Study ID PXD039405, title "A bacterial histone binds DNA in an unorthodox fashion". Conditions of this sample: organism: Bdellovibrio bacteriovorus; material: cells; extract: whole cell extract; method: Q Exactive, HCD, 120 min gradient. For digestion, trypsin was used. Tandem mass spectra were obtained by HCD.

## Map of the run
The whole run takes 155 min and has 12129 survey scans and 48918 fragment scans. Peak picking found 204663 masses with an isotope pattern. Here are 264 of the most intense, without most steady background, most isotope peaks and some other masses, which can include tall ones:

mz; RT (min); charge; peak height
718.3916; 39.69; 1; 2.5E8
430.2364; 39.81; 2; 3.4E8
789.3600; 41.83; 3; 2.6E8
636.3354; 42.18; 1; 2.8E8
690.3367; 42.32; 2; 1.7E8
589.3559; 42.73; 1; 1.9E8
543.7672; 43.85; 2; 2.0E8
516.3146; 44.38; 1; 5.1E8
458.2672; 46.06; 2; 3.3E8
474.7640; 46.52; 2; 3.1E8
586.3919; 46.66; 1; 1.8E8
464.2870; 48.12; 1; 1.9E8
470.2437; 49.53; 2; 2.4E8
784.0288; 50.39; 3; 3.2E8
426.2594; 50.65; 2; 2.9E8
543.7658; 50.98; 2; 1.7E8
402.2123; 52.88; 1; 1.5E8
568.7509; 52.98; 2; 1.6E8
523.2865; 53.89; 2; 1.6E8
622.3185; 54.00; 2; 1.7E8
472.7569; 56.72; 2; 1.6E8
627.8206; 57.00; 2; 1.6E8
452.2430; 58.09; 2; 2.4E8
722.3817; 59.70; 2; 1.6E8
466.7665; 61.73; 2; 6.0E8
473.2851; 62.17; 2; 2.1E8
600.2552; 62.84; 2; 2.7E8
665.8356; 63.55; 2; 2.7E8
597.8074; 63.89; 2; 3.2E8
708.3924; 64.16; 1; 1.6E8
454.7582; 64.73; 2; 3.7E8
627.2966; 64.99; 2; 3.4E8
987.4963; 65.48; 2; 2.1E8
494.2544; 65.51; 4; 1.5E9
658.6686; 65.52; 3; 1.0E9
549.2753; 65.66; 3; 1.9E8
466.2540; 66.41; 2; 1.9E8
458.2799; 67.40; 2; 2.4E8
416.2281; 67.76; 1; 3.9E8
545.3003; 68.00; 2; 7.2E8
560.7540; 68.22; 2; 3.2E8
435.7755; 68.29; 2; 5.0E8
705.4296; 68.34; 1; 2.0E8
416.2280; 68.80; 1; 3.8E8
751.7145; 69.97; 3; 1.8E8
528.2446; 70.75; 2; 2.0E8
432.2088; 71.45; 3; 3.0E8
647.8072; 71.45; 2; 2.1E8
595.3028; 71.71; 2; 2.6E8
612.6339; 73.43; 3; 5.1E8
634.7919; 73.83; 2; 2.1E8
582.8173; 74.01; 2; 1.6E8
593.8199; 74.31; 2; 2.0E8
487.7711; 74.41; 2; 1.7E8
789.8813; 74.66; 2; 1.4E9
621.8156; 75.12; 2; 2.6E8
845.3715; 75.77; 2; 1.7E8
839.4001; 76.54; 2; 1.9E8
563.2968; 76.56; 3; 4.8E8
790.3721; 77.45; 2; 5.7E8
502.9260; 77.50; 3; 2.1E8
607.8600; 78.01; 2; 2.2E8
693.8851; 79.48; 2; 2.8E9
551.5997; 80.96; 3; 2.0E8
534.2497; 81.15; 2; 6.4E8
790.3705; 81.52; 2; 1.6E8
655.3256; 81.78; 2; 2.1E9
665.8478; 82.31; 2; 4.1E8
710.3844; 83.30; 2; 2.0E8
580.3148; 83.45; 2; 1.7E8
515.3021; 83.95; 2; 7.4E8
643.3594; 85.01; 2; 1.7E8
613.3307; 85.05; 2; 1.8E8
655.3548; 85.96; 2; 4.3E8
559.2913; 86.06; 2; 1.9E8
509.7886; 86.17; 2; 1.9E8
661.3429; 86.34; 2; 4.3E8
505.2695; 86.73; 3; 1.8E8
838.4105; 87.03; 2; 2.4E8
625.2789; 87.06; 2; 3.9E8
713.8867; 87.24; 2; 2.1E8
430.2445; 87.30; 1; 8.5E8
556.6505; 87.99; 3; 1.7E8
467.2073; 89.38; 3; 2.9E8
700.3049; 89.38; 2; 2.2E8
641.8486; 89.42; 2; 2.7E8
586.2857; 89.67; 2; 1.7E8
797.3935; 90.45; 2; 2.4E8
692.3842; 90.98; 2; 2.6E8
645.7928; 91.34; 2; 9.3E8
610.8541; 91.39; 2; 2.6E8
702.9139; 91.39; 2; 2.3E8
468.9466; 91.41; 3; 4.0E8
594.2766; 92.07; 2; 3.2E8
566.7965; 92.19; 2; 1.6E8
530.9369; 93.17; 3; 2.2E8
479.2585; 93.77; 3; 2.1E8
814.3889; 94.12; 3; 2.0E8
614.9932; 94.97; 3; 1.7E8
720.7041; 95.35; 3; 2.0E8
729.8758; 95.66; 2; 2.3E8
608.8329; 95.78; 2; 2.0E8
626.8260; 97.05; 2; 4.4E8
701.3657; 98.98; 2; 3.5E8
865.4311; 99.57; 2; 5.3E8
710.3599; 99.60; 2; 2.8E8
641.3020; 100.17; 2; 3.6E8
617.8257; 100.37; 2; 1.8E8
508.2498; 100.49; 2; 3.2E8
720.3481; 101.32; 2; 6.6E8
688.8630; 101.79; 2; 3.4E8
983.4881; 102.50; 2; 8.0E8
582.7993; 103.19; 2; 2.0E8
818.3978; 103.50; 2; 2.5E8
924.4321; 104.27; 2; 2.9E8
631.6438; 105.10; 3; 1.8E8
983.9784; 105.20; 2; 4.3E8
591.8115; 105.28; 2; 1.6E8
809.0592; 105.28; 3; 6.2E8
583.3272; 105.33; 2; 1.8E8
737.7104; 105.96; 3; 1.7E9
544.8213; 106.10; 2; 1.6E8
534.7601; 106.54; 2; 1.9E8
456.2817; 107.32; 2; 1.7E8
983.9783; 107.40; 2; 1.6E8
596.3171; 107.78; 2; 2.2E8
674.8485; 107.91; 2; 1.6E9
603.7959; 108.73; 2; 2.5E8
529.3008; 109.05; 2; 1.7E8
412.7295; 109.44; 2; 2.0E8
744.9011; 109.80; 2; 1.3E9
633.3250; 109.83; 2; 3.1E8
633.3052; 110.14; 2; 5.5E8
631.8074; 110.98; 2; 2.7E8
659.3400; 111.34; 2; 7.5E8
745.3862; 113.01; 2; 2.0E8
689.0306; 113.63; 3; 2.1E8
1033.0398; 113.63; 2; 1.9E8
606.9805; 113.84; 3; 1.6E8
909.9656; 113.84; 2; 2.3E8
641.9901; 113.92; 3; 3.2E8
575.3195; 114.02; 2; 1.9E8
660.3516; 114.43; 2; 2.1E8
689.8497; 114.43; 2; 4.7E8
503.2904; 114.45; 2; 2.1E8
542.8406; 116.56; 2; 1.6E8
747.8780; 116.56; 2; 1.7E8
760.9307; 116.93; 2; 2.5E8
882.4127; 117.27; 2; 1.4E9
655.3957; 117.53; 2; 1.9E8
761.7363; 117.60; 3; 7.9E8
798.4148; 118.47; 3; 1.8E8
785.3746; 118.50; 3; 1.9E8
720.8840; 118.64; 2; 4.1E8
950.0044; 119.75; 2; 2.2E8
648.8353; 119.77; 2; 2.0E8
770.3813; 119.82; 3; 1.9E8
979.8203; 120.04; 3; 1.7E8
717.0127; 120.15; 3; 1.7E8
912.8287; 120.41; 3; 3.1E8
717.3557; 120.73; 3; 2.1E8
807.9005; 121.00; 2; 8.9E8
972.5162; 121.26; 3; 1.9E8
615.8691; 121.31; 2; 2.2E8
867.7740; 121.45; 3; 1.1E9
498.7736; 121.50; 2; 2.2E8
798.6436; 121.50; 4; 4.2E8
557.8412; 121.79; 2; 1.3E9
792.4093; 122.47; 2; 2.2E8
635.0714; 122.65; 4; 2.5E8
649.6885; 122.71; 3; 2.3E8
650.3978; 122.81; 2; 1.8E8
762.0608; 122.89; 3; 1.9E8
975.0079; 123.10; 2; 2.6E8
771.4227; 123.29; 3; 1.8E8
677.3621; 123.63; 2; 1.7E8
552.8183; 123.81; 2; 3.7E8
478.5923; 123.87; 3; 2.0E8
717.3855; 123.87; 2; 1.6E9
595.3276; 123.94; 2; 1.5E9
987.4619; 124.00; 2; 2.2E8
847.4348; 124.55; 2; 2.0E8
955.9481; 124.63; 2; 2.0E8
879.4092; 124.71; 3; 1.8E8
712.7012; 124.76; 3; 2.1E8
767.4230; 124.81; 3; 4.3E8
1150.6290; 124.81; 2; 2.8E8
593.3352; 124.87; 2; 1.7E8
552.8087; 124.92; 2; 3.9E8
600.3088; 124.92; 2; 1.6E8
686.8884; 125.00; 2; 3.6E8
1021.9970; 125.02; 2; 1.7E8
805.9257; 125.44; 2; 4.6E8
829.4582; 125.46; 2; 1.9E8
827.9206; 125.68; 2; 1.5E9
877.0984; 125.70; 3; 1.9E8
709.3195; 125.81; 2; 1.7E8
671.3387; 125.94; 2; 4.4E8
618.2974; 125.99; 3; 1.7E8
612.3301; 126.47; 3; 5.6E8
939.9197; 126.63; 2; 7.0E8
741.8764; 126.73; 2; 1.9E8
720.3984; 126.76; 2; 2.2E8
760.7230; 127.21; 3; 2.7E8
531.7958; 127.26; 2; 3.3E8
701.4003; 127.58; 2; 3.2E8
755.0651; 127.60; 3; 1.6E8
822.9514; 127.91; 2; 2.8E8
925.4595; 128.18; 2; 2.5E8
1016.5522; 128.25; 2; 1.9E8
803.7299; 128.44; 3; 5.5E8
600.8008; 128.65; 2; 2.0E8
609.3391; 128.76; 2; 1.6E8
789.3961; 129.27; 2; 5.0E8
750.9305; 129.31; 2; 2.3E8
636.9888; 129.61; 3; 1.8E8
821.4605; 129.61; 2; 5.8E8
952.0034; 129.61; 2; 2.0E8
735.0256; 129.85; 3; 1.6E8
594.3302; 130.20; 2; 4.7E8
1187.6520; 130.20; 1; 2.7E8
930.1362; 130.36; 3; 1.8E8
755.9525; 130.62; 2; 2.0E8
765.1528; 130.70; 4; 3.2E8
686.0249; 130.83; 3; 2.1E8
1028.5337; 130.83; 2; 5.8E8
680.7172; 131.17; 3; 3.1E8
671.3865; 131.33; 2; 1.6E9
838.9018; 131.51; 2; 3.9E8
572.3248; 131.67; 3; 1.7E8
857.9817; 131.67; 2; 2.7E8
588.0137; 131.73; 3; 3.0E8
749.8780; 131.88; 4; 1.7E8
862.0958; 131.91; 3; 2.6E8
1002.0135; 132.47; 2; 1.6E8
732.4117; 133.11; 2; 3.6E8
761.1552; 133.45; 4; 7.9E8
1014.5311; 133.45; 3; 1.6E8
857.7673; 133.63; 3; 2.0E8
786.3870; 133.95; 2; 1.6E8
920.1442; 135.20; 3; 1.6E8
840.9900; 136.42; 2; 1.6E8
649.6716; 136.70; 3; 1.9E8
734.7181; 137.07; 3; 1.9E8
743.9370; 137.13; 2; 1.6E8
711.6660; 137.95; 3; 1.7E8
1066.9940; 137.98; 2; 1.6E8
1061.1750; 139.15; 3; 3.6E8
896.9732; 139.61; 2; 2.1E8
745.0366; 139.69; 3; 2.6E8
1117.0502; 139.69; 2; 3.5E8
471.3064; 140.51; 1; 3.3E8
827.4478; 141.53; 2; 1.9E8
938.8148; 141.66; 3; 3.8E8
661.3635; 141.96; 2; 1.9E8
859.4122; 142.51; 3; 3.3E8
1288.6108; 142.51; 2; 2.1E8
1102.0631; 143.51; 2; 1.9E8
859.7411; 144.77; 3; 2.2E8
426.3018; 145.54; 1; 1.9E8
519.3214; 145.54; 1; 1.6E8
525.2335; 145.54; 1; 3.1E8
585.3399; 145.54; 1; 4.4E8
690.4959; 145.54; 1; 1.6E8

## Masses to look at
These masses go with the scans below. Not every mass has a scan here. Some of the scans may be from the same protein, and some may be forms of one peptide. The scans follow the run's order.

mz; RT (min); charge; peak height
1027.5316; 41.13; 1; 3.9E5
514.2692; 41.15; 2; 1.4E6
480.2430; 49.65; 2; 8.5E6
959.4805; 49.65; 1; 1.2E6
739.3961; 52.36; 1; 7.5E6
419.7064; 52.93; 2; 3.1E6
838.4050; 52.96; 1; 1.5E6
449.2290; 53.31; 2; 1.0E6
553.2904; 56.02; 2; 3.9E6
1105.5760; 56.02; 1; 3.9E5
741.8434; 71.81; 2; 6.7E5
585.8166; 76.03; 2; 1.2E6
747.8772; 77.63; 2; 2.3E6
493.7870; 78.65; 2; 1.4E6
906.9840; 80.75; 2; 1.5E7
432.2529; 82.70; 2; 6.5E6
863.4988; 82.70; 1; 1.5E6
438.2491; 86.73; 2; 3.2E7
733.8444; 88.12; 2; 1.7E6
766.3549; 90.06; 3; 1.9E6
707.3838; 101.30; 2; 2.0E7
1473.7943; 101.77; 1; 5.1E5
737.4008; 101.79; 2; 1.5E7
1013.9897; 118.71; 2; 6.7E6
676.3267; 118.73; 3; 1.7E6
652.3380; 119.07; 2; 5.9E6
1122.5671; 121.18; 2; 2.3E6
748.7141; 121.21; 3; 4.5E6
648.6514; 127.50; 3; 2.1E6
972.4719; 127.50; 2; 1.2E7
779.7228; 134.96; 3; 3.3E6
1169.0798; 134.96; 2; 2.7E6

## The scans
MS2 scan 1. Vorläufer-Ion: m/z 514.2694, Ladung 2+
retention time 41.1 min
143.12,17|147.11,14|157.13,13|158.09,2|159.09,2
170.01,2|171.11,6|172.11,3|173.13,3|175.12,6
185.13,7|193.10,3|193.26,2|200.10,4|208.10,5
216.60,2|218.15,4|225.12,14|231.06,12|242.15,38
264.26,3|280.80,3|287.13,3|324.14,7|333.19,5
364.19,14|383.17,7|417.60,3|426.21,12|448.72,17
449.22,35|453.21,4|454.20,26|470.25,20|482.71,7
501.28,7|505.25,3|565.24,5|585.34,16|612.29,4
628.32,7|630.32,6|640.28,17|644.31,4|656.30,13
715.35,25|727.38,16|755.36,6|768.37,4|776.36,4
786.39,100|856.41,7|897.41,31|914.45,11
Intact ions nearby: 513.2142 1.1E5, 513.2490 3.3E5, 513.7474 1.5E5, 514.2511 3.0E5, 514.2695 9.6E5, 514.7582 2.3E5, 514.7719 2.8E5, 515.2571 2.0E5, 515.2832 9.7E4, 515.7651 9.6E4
Fragment ions: 147.11 = y_1, 159.09 = immonium W, 172.11 = internal QA-CO, 200.10 = internal QA, 225.12 = b_2-NH3, 242.15 = b_2, 287.13 = internal QAS, 324.14 = internal HW, 333.19 = y_2, 383.17 = internal SSAH, 448.72 = y_8-H2O^2, 449.22 = y_8-NH3^2, 470.25 = y_3, 628.32 = y_5, 715.35 = y_6, 768.37 = y_7-H2O, 786.39 = y_7, 897.41 = y_8-NH3, 914.45 = y_8
Call: IQASSAHWK, 99%
From: Transcription antitermination protein NusB (nusB, Q6MNX9)

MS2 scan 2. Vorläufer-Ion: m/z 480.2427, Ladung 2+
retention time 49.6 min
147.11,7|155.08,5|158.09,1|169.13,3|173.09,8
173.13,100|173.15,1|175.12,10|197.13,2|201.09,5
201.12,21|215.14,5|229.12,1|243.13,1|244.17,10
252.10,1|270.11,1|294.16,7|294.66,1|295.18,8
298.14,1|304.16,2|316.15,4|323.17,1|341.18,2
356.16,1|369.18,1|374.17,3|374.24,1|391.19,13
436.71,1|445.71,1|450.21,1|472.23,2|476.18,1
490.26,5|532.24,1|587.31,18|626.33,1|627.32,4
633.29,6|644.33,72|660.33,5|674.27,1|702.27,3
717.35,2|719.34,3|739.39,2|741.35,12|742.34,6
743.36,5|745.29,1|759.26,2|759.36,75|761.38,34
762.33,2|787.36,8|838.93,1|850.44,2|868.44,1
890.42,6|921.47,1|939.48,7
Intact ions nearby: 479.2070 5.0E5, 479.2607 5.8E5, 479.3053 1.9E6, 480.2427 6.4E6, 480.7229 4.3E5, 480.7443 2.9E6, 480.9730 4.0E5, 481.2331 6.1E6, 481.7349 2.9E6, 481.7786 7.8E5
Fragment ions: 155.08 = internal GP, 158.09 = y_1-NH3, 169.13 = internal PV-CO, 173.13 = a_2, 175.12 = y_1, 197.13 = internal PV, 201.12 = b_2, 229.12 = internal LD, 270.11 = internal DGP, 298.14 = b_3-H2O, 304.16 = y_2, 316.15 = b_3, 341.18 = internal GPVS, 369.18 = internal DGPV, 374.17 = y_3-NH3, 391.19 = y_3, 490.26 = y_4, 587.31 = y_5, 644.33 = y_6, 741.35 = y_7-H2O, 742.34 = y_7-NH3, 759.36 = y_7
Call: SLDGPVSER, 99%
From: Gamma-glutamylcyclotransferase (Bd1350, Q6MNB0)

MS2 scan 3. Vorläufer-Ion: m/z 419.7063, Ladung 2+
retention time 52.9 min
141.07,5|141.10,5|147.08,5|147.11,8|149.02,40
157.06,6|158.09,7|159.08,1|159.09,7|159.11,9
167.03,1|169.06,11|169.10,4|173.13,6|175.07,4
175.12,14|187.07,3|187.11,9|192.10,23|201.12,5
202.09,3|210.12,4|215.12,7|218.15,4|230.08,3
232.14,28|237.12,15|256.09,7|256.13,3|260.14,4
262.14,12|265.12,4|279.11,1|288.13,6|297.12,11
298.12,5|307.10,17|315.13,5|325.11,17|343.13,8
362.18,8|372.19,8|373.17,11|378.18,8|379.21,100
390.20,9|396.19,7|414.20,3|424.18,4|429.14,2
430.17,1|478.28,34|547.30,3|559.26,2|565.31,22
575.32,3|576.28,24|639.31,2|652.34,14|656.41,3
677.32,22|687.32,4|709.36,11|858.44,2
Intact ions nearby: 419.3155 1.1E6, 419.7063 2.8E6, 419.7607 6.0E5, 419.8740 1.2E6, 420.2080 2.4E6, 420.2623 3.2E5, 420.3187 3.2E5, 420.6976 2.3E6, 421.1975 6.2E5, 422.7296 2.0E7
Fragment ions: 147.08 = internal SS-CO, 157.06 = internal SS-H2O, 158.09 = y_1-NH3, 159.08 = a_2, 159.11 = internal SV-CO, 169.06 = b_2-H2O, 169.10 = internal SV-H2O, 175.07 = internal SS, 175.12 = y_1, 187.07 = b_2, 187.11 = internal SV, 215.12 = y_2-NH3, 232.14 = y_2, 256.09 = b_3-H2O, 343.13 = b_4-H2O, 362.18 = y_3-NH3, 379.21 = y_3, 478.28 = y_4, 547.30 = y_5-H2O, 565.31 = y_5, 652.34 = y_6, 709.36 = y_7
Call: EGSSVFGR, 99%
From: Gamma-glutamylcyclotransferase (Bd1350, Q6MNB0)

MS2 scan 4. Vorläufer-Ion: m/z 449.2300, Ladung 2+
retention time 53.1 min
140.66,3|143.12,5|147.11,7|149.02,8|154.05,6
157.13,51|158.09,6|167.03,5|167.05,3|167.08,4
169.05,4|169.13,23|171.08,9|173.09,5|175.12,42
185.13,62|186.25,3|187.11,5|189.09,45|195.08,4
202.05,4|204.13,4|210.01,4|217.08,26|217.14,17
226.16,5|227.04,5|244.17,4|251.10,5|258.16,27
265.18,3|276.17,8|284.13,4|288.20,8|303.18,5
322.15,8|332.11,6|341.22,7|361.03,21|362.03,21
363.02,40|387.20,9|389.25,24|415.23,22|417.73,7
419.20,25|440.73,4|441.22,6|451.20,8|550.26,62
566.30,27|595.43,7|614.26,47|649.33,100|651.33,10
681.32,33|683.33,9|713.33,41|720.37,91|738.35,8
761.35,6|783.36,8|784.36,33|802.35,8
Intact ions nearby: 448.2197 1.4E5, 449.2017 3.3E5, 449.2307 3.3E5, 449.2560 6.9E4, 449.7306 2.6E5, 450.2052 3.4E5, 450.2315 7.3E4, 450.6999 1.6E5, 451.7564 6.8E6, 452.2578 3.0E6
Fragment ions: 157.13 = a_2, 158.09 = y_1-NH3, 175.12 = y_1, 185.13 = b_2, 258.16 = y_2-CH4SO, 322.15 = y_2, 387.20 = y_3-CH4SO, 451.20 = y_3, 550.26 = y_4-CH4SO, 614.26 = y_4, 649.33 = y_5-CH4SO, 713.33 = y_5, 720.37 = y_6-CH4SO, 784.36 = y_6
Call: IAVYEM(+15.99)R, 99%
From: Transcription antitermination protein NusB (nusB, Q6MNX9)

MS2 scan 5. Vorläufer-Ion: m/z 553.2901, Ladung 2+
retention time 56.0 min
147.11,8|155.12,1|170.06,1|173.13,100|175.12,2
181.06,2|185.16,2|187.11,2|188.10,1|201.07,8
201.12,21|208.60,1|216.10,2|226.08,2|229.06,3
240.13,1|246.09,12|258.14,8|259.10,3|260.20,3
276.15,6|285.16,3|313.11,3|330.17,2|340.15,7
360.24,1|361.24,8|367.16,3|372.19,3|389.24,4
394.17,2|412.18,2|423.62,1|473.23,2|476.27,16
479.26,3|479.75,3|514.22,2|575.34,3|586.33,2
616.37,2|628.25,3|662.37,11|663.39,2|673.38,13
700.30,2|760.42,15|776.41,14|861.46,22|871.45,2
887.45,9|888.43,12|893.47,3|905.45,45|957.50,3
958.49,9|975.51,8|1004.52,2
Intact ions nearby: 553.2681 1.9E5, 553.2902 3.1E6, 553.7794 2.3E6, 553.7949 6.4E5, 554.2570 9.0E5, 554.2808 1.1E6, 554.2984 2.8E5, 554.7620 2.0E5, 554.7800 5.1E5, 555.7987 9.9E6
Fragment ions: 147.11 = y_1, 173.13 = a_2, 187.11 = internal SV, 201.12 = b_2, 260.20 = y_2, 330.17 = b_3, 361.24 = y_3, 476.27 = y_4, 514.22 = b_5-NH3, 575.34 = y_5, 662.37 = y_6, 776.41 = y_7, 887.45 = y_8-H2O, 888.43 = y_8-NH3, 905.45 = y_8, 1004.52 = y_9
Call: TVENSVDTLK, 99%
From: Glutamyl-tRNA(Gln) amidotransferase subunit A (gatA, Q6MRL7)
Further peaks fit a co-eluting peptide: MNTSGNLIEK (2+), giving 246.09 = b_2, 276.15 = y_2, 389.24 = y_3, 673.38 = y_6, 760.42 = y_7, 861.46 = y_8, 975.51 = y_9

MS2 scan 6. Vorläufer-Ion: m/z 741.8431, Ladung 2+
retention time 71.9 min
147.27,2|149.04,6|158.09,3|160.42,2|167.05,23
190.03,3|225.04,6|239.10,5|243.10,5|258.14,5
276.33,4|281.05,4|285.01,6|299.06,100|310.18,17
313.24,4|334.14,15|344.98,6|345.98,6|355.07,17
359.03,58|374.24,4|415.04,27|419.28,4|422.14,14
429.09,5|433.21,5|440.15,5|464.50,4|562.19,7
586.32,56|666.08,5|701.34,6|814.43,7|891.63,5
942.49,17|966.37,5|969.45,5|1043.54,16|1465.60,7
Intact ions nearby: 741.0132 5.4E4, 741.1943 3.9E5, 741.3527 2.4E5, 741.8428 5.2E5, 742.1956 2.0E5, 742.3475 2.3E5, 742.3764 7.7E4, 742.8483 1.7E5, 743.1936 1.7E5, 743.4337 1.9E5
Fragment ions: 258.14 = y_2-NH3, 374.24 = y_3, 422.14 = b_3-H2O, 440.15 = b_3, 586.32 = y_5, 701.34 = y_6, 814.43 = y_7, 942.49 = y_9, 1043.54 = y_10
Call: EYM(+15.99)TGALDPDVQK, 99%
From: Glutamyl-tRNA(Gln) amidotransferase subunit A (gatA, Q6MRL7)

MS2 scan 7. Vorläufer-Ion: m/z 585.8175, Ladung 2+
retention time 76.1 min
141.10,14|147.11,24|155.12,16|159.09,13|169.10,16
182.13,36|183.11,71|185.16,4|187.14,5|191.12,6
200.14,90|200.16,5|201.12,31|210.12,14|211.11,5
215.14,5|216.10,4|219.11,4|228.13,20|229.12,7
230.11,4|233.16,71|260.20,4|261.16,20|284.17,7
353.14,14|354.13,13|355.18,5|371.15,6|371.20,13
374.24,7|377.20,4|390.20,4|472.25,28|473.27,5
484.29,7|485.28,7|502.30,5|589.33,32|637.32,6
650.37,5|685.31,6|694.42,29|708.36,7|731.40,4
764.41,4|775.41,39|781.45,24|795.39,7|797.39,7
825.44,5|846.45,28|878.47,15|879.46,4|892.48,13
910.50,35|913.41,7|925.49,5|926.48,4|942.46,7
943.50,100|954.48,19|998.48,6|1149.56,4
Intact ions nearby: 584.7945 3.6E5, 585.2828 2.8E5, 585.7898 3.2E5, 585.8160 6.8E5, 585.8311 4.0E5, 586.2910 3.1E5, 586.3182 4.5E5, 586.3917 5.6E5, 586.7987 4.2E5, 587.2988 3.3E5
Fragment ions: 141.10 = internal PA-CO, 147.11 = y_1, 159.09 = immonium W, 169.10 = internal PA, 200.14 = a_2, 210.12 = b_2-H2O, 211.11 = b_2-NH3, 216.10 = internal SQ, 228.13 = b_2, 260.20 = y_2, 355.18 = internal PAW, 374.24 = y_3, 472.25 = y_8^2, 502.30 = y_4, 589.33 = y_5, 775.41 = y_6, 797.39 = b_7, 846.45 = y_7, 925.49 = y_8-H2O, 926.48 = y_8-NH3, 943.50 = y_8
Call: QVPAWSQNLK, 99%
From: Glutamyl-tRNA(Gln) amidotransferase subunit A (gatA, Q6MRL7)
Further peaks fit a co-eluting peptide: FLESPILSHK (2+), giving 261.16 = b_2, 284.17 = y_2, 371.20 = y_3, 390.20 = b_3, 484.29 = y_4, 694.42 = y_6, 781.45 = y_7, 910.50 = y_8

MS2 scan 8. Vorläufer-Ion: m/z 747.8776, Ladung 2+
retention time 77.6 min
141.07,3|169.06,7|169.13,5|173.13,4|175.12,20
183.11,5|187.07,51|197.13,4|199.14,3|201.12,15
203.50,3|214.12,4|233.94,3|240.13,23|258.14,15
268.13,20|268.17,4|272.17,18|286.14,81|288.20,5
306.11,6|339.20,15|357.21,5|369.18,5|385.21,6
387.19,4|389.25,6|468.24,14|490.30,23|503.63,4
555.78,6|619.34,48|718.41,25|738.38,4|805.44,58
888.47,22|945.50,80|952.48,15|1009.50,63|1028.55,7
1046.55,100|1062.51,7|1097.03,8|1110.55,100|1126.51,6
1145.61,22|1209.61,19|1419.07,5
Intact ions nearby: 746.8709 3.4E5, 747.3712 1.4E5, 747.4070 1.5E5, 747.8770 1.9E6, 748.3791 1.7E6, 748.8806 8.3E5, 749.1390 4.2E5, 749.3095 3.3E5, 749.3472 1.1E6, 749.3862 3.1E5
Fragment ions: 169.06 = b_2-H2O, 173.13 = internal VT-CO, 175.12 = y_1, 183.11 = internal VT-H2O, 187.07 = b_2, 199.14 = internal VV, 201.12 = internal VT, 258.14 = a_3, 268.13 = b_3-H2O, 286.14 = b_3, 288.20 = y_2, 306.11 = internal TGM(+15.99), 357.21 = a_4, 385.21 = b_4, 389.25 = y_3, 468.24 = b_5-H2O, 490.30 = y_4, 555.78 = y_10^2, 619.34 = y_5, 718.41 = y_6, 805.44 = y_7, 888.47 = y_8-CH4SO, 945.50 = y_9-CH4SO, 952.48 = y_8, 1009.50 = y_9, 1046.55 = y_10-CH4SO, 1110.55 = y_10, 1145.61 = y_11-CH4SO, 1209.61 = y_11
Call: EGVVTGM(+15.99)SVETTLR, 99%
From: Gamma-glutamylcyclotransferase (Bd1350, Q6MNB0)

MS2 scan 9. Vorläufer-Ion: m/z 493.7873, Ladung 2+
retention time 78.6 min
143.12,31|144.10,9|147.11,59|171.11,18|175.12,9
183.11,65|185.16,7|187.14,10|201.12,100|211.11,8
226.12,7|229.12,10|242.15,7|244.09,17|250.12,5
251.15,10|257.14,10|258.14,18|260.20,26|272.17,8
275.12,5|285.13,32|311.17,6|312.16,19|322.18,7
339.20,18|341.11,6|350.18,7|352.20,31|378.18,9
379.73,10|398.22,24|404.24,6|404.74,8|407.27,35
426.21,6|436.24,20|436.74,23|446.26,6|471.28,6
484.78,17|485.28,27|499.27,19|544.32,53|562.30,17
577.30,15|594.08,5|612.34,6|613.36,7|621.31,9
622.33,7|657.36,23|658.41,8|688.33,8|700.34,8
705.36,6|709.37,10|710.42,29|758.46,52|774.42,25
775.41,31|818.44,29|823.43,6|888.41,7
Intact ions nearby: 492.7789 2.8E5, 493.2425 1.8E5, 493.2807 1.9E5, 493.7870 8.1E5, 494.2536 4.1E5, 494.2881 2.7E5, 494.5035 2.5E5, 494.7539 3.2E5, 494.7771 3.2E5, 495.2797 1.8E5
Fragment ions: 147.11 = y_1, 201.12 = a_2, 211.11 = b_2-H2O, 229.12 = b_2, 260.20 = y_2, 312.16 = b_3-H2O, 352.20 = internal TLH, 379.73 = y_6^2, 398.22 = internal LHF, 407.27 = y_3, 484.78 = p-H2O^2, 544.32 = y_4, 562.30 = b_5-H2O, 709.37 = b_6-H2O, 758.46 = y_6
Call: EVTLHFLK, 98%
From: Glutamyl-tRNA(Gln) amidotransferase subunit A (gatA, Q6MRL7)

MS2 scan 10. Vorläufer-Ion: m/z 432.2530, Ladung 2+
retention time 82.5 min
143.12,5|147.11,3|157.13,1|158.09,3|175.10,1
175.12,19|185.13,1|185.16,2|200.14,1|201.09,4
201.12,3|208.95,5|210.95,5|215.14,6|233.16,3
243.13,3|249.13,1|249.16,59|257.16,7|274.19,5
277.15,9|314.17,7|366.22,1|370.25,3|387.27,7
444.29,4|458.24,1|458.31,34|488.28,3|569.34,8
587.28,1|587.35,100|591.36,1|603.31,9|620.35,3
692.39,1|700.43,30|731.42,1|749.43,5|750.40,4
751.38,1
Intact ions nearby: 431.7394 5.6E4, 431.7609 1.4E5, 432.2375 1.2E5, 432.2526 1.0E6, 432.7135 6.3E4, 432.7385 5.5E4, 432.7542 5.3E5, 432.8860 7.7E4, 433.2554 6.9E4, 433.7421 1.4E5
Fragment ions: 157.13 = internal AL-CO, 158.09 = y_1-NH3, 175.12 = y_1, 185.13 = internal AL, 201.09 = internal EA, 215.14 = internal LE-CO, 243.13 = internal LE, 249.16 = a_2, 257.16 = y_2-NH3, 274.19 = y_2, 277.15 = b_2, 314.17 = internal LEA, 370.25 = y_3-NH3, 387.27 = y_3, 458.31 = y_4, 569.34 = y_5-H2O, 587.35 = y_5, 700.43 = y_6
Call: YLEALVR, 99%
From: Gamma-glutamylcyclotransferase (Bd1350, Q6MNB0)

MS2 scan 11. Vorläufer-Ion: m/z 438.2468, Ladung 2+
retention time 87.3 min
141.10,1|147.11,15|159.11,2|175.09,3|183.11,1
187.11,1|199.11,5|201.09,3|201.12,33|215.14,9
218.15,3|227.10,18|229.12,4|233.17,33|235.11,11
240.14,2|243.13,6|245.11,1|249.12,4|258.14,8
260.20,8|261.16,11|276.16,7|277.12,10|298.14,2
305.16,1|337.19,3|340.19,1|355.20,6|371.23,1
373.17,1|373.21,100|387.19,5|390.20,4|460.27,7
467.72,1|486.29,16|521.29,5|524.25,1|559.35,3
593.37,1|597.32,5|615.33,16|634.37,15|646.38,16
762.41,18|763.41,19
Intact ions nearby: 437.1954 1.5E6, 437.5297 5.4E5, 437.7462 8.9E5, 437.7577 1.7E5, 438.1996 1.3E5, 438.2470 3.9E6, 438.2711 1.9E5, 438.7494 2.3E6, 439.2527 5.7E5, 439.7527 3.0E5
Fragment ions: 147.11 = y_1, 199.11 = internal PE-CO, 215.14 = internal EI-CO, 227.10 = internal PE, 233.17 = a_2, 243.13 = internal EI, 249.12 = internal FE-CO, 258.14 = y_2-H2O, 261.16 = b_2, 276.16 = y_2, 277.12 = internal FE, 340.19 = internal EIP, 355.20 = y_3-H2O, 373.21 = y_3, 390.20 = b_3, 486.29 = y_4, 597.32 = y_5-H2O, 615.33 = y_5, 762.41 = y_6
Call: LFEIPEK, 99%
From: Gamma-glutamylcyclotransferase (Bd1350, Q6MNB0)

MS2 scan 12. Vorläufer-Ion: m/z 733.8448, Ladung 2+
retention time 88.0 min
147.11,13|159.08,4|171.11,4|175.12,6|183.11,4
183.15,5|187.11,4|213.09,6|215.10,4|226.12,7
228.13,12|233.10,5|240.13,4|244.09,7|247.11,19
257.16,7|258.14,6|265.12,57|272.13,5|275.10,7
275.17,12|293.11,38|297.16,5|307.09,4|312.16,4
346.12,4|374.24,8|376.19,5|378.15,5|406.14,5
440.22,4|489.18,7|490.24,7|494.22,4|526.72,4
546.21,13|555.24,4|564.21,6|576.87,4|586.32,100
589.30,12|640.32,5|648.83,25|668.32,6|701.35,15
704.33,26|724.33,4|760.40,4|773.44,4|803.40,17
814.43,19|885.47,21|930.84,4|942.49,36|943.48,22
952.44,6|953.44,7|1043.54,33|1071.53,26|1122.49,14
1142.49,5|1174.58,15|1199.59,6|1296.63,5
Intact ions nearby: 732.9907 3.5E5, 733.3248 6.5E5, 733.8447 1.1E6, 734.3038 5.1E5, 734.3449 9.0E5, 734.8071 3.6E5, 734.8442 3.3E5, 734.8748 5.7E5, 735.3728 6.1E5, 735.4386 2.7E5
Compared with scan 6, this peptide measures about 16.00 Da lighter. The peaks in common include scan 6's y_3, y_5, y_6, y_7, y_9 and y_10.
Fragment ions: 147.11 = y_1, 159.08 = internal TG, 187.11 = internal DV-CO, 213.09 = internal DP, 215.10 = internal DV, 228.13 = internal VQ, 233.10 = internal MT, 257.16 = y_2-H2O, 258.14 = y_2-NH3, 265.12 = a_2, 275.10 = b_2-H2O, 275.17 = y_2, 293.11 = b_2, 312.16 = internal PDV, 374.24 = y_3, 406.14 = b_3-H2O, 440.22 = internal PDVQ, 564.21 = b_5-H2O, 586.32 = y_5, 701.35 = y_6, 814.43 = y_7, 885.47 = y_8, 942.49 = y_9, 1043.54 = y_10, 1174.58 = y_11
Call: EYMTGALDPDVQK, 99%
From: Glutamyl-tRNA(Gln) amidotransferase subunit A (gatA, Q6MRL7)

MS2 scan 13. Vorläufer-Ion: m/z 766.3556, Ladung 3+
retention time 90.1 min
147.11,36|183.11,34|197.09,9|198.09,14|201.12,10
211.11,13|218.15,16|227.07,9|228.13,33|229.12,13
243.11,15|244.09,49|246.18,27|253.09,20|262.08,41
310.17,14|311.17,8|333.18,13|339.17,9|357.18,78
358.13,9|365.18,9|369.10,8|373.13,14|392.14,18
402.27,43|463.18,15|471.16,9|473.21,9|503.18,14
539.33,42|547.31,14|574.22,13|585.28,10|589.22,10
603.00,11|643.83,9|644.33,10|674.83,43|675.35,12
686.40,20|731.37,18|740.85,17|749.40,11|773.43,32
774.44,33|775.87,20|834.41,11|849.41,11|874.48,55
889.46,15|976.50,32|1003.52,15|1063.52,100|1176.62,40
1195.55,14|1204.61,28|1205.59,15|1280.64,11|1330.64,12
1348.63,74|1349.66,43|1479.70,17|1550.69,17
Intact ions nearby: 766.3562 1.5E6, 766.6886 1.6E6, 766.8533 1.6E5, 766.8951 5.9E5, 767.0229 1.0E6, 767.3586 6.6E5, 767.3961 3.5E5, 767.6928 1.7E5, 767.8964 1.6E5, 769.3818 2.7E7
Fragment ions: 147.11 = y_1, 211.11 = b_2-NH3, 228.13 = b_2, 246.18 = y_2, 339.17 = b_3-NH3, 358.13 = internal NQD, 373.13 = internal QDE, 392.14 = internal DEF, 402.27 = y_4, 463.18 = internal DEFA, 539.33 = y_5, 674.83 = y_13^2, 686.40 = y_6, 773.43 = y_7, 775.87 = y_15^2, 849.41 = y_16^2, 874.48 = y_8, 1003.52 = y_9, 1204.61 = y_11, 1330.64 = y_13-H2O, 1348.63 = y_13, 1479.70 = y_14
Call: LNQDEFAMGSSNETSFHGVVK, 99%
From: Glutamyl-tRNA(Gln) amidotransferase subunit A (gatA, Q6MRL7)

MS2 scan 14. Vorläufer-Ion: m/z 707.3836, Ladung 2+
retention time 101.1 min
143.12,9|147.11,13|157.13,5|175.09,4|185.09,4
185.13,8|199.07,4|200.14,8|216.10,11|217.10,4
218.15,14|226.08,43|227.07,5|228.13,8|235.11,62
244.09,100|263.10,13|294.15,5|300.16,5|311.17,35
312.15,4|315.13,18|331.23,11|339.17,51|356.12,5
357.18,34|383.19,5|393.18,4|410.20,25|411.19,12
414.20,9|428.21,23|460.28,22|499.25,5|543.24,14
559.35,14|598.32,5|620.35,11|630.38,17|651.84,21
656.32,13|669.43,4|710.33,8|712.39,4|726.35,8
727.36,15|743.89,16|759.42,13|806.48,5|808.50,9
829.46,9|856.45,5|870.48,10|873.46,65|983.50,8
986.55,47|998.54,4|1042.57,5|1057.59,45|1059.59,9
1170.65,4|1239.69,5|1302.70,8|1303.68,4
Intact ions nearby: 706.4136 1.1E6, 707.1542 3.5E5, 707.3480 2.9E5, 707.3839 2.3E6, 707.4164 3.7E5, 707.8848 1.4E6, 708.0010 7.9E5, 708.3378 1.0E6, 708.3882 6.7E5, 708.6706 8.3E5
Fragment ions: 147.11 = y_1, 157.13 = internal IA-CO, 185.13 = internal IA, 200.14 = y_2-H2O, 216.10 = a_2, 218.15 = y_2, 226.08 = b_2-H2O, 227.07 = b_2-NH3, 228.13 = internal NI, 244.09 = b_2, 300.16 = internal EAV, 315.13 = internal NEA, 331.23 = y_3, 339.17 = b_3-H2O, 357.18 = b_3, 410.20 = b_4-H2O, 414.20 = internal NEAV, 428.21 = b_4, 460.28 = y_4, 559.35 = y_5, 630.38 = y_6, 759.42 = y_7, 856.45 = y_8-NH3, 873.46 = y_8, 986.55 = y_9, 1057.59 = y_10, 1170.65 = y_11
Call: ENIAINEAVEIAK, 99%
From: Transcription antitermination protein NusB (nusB, Q6MNX9)

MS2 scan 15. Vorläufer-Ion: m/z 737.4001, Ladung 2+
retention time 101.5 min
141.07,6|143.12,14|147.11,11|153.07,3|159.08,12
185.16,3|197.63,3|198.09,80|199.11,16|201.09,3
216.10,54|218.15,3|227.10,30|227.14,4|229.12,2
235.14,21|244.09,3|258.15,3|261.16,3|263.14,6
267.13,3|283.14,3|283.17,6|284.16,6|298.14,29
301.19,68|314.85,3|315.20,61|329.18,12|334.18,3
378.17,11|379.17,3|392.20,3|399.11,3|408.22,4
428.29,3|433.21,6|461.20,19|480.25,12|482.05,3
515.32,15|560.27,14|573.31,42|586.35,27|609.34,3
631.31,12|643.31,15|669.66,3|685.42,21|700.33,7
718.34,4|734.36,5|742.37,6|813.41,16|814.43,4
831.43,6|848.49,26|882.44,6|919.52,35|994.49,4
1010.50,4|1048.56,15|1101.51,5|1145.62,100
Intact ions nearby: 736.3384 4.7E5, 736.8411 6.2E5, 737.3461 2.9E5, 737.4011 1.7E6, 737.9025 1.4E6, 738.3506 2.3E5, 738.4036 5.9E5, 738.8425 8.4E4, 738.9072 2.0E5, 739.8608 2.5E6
Fragment ions: 141.07 = b_2-H2O, 147.11 = y_1, 159.08 = b_2, 198.09 = b_3-H2O, 199.11 = internal PE-CO, 201.09 = internal EA, 216.10 = b_3, 218.15 = y_2, 227.10 = internal PE, 235.14 = internal YV-CO, 258.15 = internal SGL, 263.14 = internal YV, 298.14 = internal PEA, 301.19 = a_4, 315.20 = y_3, 329.18 = b_4, 408.22 = b_5-H2O, 428.29 = y_4, 461.20 = internal PEAY, 515.32 = y_5, 560.27 = internal PEAYV, 573.31 = y_11^2, 586.35 = y_6, 631.31 = internal PEAYVA, 685.42 = y_7, 848.49 = y_8, 919.52 = y_9, 1048.56 = y_10, 1145.62 = y_11
Call: ASGLPEAYVASLPAK, 99%
From: Gamma-glutamylcyclotransferase (Bd1350, Q6MNB0)

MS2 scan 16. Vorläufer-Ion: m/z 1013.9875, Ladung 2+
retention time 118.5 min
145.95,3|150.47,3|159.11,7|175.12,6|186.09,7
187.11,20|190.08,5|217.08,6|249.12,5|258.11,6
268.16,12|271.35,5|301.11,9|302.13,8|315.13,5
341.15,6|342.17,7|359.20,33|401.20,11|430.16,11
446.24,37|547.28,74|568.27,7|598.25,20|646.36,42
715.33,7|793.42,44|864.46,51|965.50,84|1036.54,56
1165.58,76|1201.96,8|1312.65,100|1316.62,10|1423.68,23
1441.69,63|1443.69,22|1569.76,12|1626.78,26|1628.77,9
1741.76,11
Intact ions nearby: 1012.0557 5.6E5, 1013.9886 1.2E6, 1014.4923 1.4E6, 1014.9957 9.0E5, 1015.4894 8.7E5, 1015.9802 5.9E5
Fragment ions: 159.11 = a_2, 175.12 = y_1, 186.09 = internal GQ, 187.11 = b_2, 258.11 = internal QE, 268.16 = b_3-H2O, 301.11 = internal DGQ, 302.13 = internal SVD, 315.13 = internal GQE, 342.17 = y_3-NH3, 359.20 = y_3, 401.20 = b_4, 430.16 = internal DGQE, 446.24 = y_4, 547.28 = y_5, 568.27 = b_6-H2O, 646.36 = y_6, 715.33 = b_7, 793.42 = y_7, 864.46 = y_8, 965.50 = y_9, 1036.54 = y_10, 1165.58 = y_11, 1312.65 = y_12, 1423.68 = y_13-H2O, 1441.69 = y_13, 1569.76 = y_14, 1626.78 = y_15
Call: VSVDGQEFEATAFVTSPSR, 99%
From: Gamma-glutamylcyclotransferase (Bd1350, Q6MNB0)

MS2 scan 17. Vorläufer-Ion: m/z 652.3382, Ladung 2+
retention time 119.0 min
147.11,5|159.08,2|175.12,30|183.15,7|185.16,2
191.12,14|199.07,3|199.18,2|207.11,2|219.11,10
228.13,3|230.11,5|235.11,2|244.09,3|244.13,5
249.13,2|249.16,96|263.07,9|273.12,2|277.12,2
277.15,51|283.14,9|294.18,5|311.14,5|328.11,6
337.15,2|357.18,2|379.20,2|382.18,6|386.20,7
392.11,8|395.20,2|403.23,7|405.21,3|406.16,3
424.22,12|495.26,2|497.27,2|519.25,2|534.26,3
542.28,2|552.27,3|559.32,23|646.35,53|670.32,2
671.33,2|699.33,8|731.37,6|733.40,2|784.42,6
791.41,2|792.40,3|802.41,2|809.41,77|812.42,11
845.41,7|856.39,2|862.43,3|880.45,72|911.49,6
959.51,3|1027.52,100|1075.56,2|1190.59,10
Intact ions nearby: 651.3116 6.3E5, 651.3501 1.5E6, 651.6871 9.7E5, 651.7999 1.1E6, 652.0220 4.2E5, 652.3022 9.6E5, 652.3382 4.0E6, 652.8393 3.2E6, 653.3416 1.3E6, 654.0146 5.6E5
Fragment ions: 175.12 = y_1, 191.12 = internal FA-CO, 207.11 = internal AY-CO, 219.11 = internal FA, 235.11 = internal AY, 244.13 = internal SGV, 249.16 = a_2, 273.12 = y_2-NH3, 277.15 = b_2, 283.14 = internal YF-CO, 311.14 = internal YF, 382.18 = internal YFA, 386.20 = y_3-NH3, 403.23 = y_3, 405.21 = y_7^2, 424.22 = b_3, 495.26 = b_4, 559.32 = y_5, 646.35 = y_6, 791.41 = y_7-H2O, 809.41 = y_7, 880.45 = y_8, 1027.52 = y_9, 1190.59 = y_10
Call: LYFAYSGVLDR, 99%
From: Gamma-glutamylcyclotransferase (Bd1350, Q6MNB0)

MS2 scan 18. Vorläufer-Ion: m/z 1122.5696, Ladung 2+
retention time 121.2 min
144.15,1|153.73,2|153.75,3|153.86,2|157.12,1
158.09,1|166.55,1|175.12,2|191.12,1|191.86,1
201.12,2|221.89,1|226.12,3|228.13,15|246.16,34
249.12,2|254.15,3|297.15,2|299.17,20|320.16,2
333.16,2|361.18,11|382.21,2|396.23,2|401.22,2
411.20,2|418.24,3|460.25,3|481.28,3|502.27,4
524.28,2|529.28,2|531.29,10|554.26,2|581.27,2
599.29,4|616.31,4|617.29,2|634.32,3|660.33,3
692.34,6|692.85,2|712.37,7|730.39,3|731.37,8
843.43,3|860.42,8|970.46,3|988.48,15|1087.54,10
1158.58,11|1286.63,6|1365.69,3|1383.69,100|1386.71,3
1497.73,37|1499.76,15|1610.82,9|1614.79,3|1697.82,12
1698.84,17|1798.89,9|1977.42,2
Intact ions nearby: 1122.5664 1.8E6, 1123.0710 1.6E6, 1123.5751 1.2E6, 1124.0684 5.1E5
Fragment ions: 158.09 = y_1-NH3, 175.12 = y_1, 201.12 = internal SL, 226.12 = internal PQ, 228.13 = b_2, 246.16 = y_2, 249.12 = internal FT, 297.15 = internal PQA, 299.17 = b_3, 320.16 = internal AFT, 333.16 = internal NAF, 361.18 = y_3, 396.23 = internal PQAV, 411.20 = internal NPQA, 460.25 = y_4, 524.28 = internal PQAVQ, 529.28 = b_5-H2O, 531.29 = y_5, 616.31 = b_6-H2O, 617.29 = b_6-NH3, 634.32 = b_6, 660.33 = y_6, 692.34 = y_13^2, 731.37 = y_7, 843.43 = b_8-H2O, 860.42 = y_8, 970.46 = y_9-H2O, 988.48 = y_9, 1087.54 = y_10, 1158.58 = y_11, 1286.63 = y_12, 1383.69 = y_13, 1497.73 = y_14, 1610.82 = y_15, 1798.89 = y_17
Call: LNAFTSLNPQAVQEAEAVDAR, 99%
From: Glutamyl-tRNA(Gln) amidotransferase subunit A (gatA, Q6MRL7)

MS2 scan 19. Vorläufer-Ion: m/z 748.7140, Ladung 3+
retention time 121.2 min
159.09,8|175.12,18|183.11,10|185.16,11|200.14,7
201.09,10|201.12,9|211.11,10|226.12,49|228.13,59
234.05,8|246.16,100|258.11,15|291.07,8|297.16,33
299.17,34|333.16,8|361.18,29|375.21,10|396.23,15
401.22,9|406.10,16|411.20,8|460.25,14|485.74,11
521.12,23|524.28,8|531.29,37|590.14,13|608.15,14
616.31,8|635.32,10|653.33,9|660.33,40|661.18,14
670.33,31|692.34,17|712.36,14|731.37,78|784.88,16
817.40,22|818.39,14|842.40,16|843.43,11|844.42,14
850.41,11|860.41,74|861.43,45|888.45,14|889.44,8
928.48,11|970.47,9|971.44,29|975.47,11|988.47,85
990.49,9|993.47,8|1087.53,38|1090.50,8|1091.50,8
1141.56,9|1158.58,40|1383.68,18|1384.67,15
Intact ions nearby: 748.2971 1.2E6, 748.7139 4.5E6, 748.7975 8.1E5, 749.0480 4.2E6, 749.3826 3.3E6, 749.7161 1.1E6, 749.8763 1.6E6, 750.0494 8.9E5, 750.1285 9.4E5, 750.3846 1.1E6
The same neutral mass as scan 18, at another charge and at about the same time. The peaks in common include scan 18's y_6, y_7, y_8, y_9, y_10, y_11, y_13 and y_13^2.
Fragment ions: 175.12 = y_1, 183.11 = internal SL-H2O, 200.14 = a_2, 201.09 = internal EA, 201.12 = internal SL, 211.11 = b_2-NH3, 226.12 = internal PQ, 228.13 = b_2, 246.16 = y_2, 258.11 = internal QE, 297.16 = internal PQA, 299.17 = b_3, 333.16 = internal NAF, 361.18 = y_3, 396.23 = internal PQAV, 411.20 = internal NPQA, 460.25 = y_4, 485.74 = y_9-H2O^2, 524.28 = internal PQAVQ, 531.29 = y_5, 616.31 = b_6-H2O, 653.33 = internal PQAVQE, 660.33 = y_6, 692.34 = y_13^2, 731.37 = y_7, 842.40 = y_8-H2O, 844.42 = b_8-NH3, 860.41 = y_8, 970.47 = y_9-H2O, 971.44 = y_9-NH3, 988.47 = y_9, 1087.53 = y_10, 1158.58 = y_11, 1383.68 = y_13
Call: LNAFTSLNPQAVQEAEAVDAR, 99%
From: Glutamyl-tRNA(Gln) amidotransferase subunit A (gatA, Q6MRL7)

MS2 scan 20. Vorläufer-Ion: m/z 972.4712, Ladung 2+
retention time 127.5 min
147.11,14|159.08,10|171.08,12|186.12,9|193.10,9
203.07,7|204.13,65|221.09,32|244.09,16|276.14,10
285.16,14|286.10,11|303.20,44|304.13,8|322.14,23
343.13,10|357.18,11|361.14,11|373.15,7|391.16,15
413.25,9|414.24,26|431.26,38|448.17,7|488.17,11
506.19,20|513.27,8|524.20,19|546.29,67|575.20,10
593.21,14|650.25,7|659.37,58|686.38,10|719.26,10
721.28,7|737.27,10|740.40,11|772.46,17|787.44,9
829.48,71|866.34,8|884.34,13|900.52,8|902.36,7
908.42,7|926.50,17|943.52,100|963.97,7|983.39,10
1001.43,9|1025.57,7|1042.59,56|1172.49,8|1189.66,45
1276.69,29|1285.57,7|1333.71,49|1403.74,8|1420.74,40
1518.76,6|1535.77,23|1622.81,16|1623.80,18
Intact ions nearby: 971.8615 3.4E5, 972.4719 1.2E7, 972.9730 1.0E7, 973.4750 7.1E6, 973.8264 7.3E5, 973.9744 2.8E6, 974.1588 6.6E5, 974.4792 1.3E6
Fragment ions: 147.11 = y_1, 159.08 = internal GT, 186.12 = y_2-H2O, 193.10 = a_2, 203.07 = internal SD, 204.13 = y_2, 221.09 = b_2, 244.09 = internal DQ, 285.16 = internal NGL, 303.20 = y_3, 304.13 = b_3-H2O, 322.14 = b_3, 357.18 = internal LDQ, 361.14 = internal GTSD, 391.16 = b_4-H2O, 413.25 = y_4-H2O, 414.24 = y_4-NH3, 431.26 = y_4, 506.19 = b_5-H2O, 524.20 = b_5, 546.29 = y_5, 650.25 = b_7-H2O, 659.37 = y_6, 737.27 = b_8-H2O, 772.46 = y_7, 829.48 = y_8, 884.34 = b_9-H2O, 902.36 = b_9, 926.50 = y_9-NH3, 943.52 = y_9, 1001.43 = b_10, 1025.57 = y_10-NH3, 1042.59 = y_10, 1172.49 = b_12, 1189.66 = y_11, 1276.69 = y_12, 1285.57 = b_13, 1333.71 = y_13, 1420.74 = y_14, 1518.76 = y_15-NH3, 1535.77 = y_15, 1622.81 = y_16, 1623.80 = y_16 iso1
Call: YGTSDSGSFVNGLLDQVGK, 98%
From: Transcription antitermination protein NusB (nusB, Q6MNX9)

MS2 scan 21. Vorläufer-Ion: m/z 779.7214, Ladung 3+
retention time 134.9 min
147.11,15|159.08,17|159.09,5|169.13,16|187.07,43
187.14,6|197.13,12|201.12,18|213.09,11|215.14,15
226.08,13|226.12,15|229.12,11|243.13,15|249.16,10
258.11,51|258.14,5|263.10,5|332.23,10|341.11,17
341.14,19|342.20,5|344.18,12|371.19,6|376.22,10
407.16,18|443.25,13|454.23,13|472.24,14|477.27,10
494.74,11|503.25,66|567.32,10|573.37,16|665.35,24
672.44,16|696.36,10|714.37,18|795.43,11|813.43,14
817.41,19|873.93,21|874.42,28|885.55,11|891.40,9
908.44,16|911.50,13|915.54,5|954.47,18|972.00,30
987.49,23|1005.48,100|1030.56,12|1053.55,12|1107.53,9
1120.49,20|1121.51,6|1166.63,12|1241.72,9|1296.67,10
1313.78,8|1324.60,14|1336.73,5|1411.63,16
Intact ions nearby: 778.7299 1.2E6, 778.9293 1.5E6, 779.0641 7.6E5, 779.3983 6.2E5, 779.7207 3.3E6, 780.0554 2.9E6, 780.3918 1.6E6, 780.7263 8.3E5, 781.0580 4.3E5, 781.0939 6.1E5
Fragment ions: 147.11 = y_1, 159.08 = a_2, 187.07 = b_2, 187.14 = internal LT-CO, 197.13 = internal LT-H2O, 201.12 = internal IS, 213.09 = internal DP, 215.14 = internal LT, 226.12 = internal PQ, 229.12 = internal EV, 243.13 = internal LE, 258.11 = b_3, 258.14 = y_2-NH3, 263.10 = internal FD, 341.14 = internal DPQ, 342.20 = internal LEV, 344.18 = internal TLE, 371.19 = b_4, 376.22 = y_3, 407.16 = internal SGFD, 454.23 = b_5-H2O, 472.24 = b_5, 477.27 = y_4, 494.74 = y_9-NH3^2, 503.25 = y_9^2, 567.32 = b_6-H2O, 665.35 = y_6, 696.36 = b_7-H2O, 714.37 = b_7, 795.43 = b_8-H2O, 813.43 = b_8, 891.40 = y_8-NH3, 1005.48 = y_9, 1324.60 = y_12, 1411.63 = y_13
Call: DAALTLEVISGFDPQDSTTTQK, 99%
From: Glutamyl-tRNA(Gln) amidotransferase subunit A (gatA, Q6MRL7)

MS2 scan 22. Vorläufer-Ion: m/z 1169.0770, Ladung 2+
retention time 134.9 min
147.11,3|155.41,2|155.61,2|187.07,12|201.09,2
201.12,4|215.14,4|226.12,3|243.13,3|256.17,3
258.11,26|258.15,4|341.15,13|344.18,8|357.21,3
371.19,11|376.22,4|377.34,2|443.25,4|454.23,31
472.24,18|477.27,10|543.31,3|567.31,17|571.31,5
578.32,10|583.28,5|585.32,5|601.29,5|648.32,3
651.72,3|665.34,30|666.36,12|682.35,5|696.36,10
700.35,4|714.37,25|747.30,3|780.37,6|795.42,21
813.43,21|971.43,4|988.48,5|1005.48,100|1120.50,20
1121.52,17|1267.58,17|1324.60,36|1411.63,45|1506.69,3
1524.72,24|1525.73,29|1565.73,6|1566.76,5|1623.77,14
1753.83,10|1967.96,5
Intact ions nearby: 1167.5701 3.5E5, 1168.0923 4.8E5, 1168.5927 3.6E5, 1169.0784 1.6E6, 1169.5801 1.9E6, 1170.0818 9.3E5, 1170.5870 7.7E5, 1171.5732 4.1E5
The same neutral mass as scan 21, at another charge and at about the same time. Recurring here: that scan's b_8, y_1, y_3, y_4, y_6, y_9, y_12 and y_13.
Fragment ions: 147.11 = y_1, 187.07 = b_2, 201.12 = internal IS, 215.14 = internal LT, 226.12 = internal PQ, 243.13 = internal LE, 256.17 = internal AAL, 258.11 = b_3, 258.15 = y_2-NH3, 341.15 = internal DPQ, 344.18 = internal TLE, 357.21 = internal AALT, 371.19 = b_4, 376.22 = y_3, 443.25 = internal TLEV, 454.23 = b_5-H2O, 472.24 = b_5, 477.27 = y_4, 567.31 = b_6-H2O, 578.32 = y_5, 585.32 = b_6, 648.32 = y_6-NH3, 665.34 = y_6, 696.36 = b_7-H2O, 714.37 = b_7, 780.37 = y_7, 795.42 = b_8-H2O, 813.43 = b_8, 1005.48 = y_9, 1120.50 = y_10, 1267.58 = y_11, 1324.60 = y_12, 1411.63 = y_13, 1506.69 = y_14-H2O, 1524.72 = y_14, 1525.73 = y_14 iso1, 1623.77 = y_15
Call: DAALTLEVISGFDPQDSTTTQK, 99%
From: Glutamyl-tRNA(Gln) amidotransferase subunit A (gatA, Q6MRL7)

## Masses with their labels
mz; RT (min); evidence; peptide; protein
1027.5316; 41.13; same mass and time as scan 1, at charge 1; IQASSAHWK; nusB
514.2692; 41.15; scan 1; IQASSAHWK; nusB
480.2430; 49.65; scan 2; SLDGPVSER; Gamma-glutamylcyclotransferase (Q6MNB0)
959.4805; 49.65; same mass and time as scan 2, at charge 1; SLDGPVSER; Gamma-glutamylcyclotransferase (Q6MNB0)
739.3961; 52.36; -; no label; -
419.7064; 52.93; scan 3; EGSSVFGR; Gamma-glutamylcyclotransferase (Q6MNB0)
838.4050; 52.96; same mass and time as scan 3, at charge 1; EGSSVFGR; Gamma-glutamylcyclotransferase (Q6MNB0)
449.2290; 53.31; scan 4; IAVYEM(+15.99)R; nusB
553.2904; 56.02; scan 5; TVENSVDTLK; gatA
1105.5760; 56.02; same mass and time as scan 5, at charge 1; TVENSVDTLK; gatA
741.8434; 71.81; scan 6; EYM(+15.99)TGALDPDVQK; gatA
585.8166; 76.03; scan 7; QVPAWSQNLK; gatA
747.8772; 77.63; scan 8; EGVVTGM(+15.99)SVETTLR; Gamma-glutamylcyclotransferase (Q6MNB0)
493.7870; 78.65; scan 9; EVTLHFLK; gatA
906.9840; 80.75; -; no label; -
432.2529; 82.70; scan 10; YLEALVR; Gamma-glutamylcyclotransferase (Q6MNB0)
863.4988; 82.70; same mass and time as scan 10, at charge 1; YLEALVR; Gamma-glutamylcyclotransferase (Q6MNB0)
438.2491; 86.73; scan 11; LFEIPEK; Gamma-glutamylcyclotransferase (Q6MNB0)
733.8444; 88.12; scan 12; EYMTGALDPDVQK; gatA
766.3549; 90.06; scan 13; LNQDEFAMGSSNETSFHGVVK; gatA
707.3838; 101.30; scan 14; ENIAINEAVEIAK; nusB
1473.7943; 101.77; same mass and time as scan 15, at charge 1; ASGLPEAYVASLPAK; Gamma-glutamylcyclotransferase (Q6MNB0)
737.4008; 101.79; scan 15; ASGLPEAYVASLPAK; Gamma-glutamylcyclotransferase (Q6MNB0)
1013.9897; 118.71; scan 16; VSVDGQEFEATAFVTSPSR; Gamma-glutamylcyclotransferase (Q6MNB0)
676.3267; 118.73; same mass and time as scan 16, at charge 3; VSVDGQEFEATAFVTSPSR; Gamma-glutamylcyclotransferase (Q6MNB0)
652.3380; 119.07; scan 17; LYFAYSGVLDR; Gamma-glutamylcyclotransferase (Q6MNB0)
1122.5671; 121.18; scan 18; LNAFTSLNPQAVQEAEAVDAR; gatA
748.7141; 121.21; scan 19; LNAFTSLNPQAVQEAEAVDAR; gatA
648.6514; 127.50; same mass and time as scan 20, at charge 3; YGTSDSGSFVNGLLDQVGK; nusB
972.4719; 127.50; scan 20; YGTSDSGSFVNGLLDQVGK; nusB
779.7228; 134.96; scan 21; DAALTLEVISGFDPQDSTTTQK; gatA
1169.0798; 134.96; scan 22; DAALTLEVISGFDPQDSTTTQK; gatA

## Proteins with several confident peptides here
- Scans 1, 4, 14 and 20: 4 peptides of Transcription antitermination protein NusB (nusB, Q6MNX9). These scans cover residues 65-73, 87-93, 101-113 and 115-133 of its 135 residues.
- Scans 2, 3, 8, 10, 11, 15, 16 and 17: 8 peptides of Gamma-glutamylcyclotransferase (Bd1350, Q6MNB0). These scans cover residues 22-32, 82-96, 105-137, 139-154 and 158-172 of its 177 residues.
- Scans 5, 6, 7, 9, 12, 13, 18, 19, 21 and 22: 7 peptides of Glutamyl-tRNA(Gln) amidotransferase subunit A (gatA, Q6MRL7). These scans cover residues 24-31, 40-60, 121-141, 221-252 and 265-287 of its 490 residues.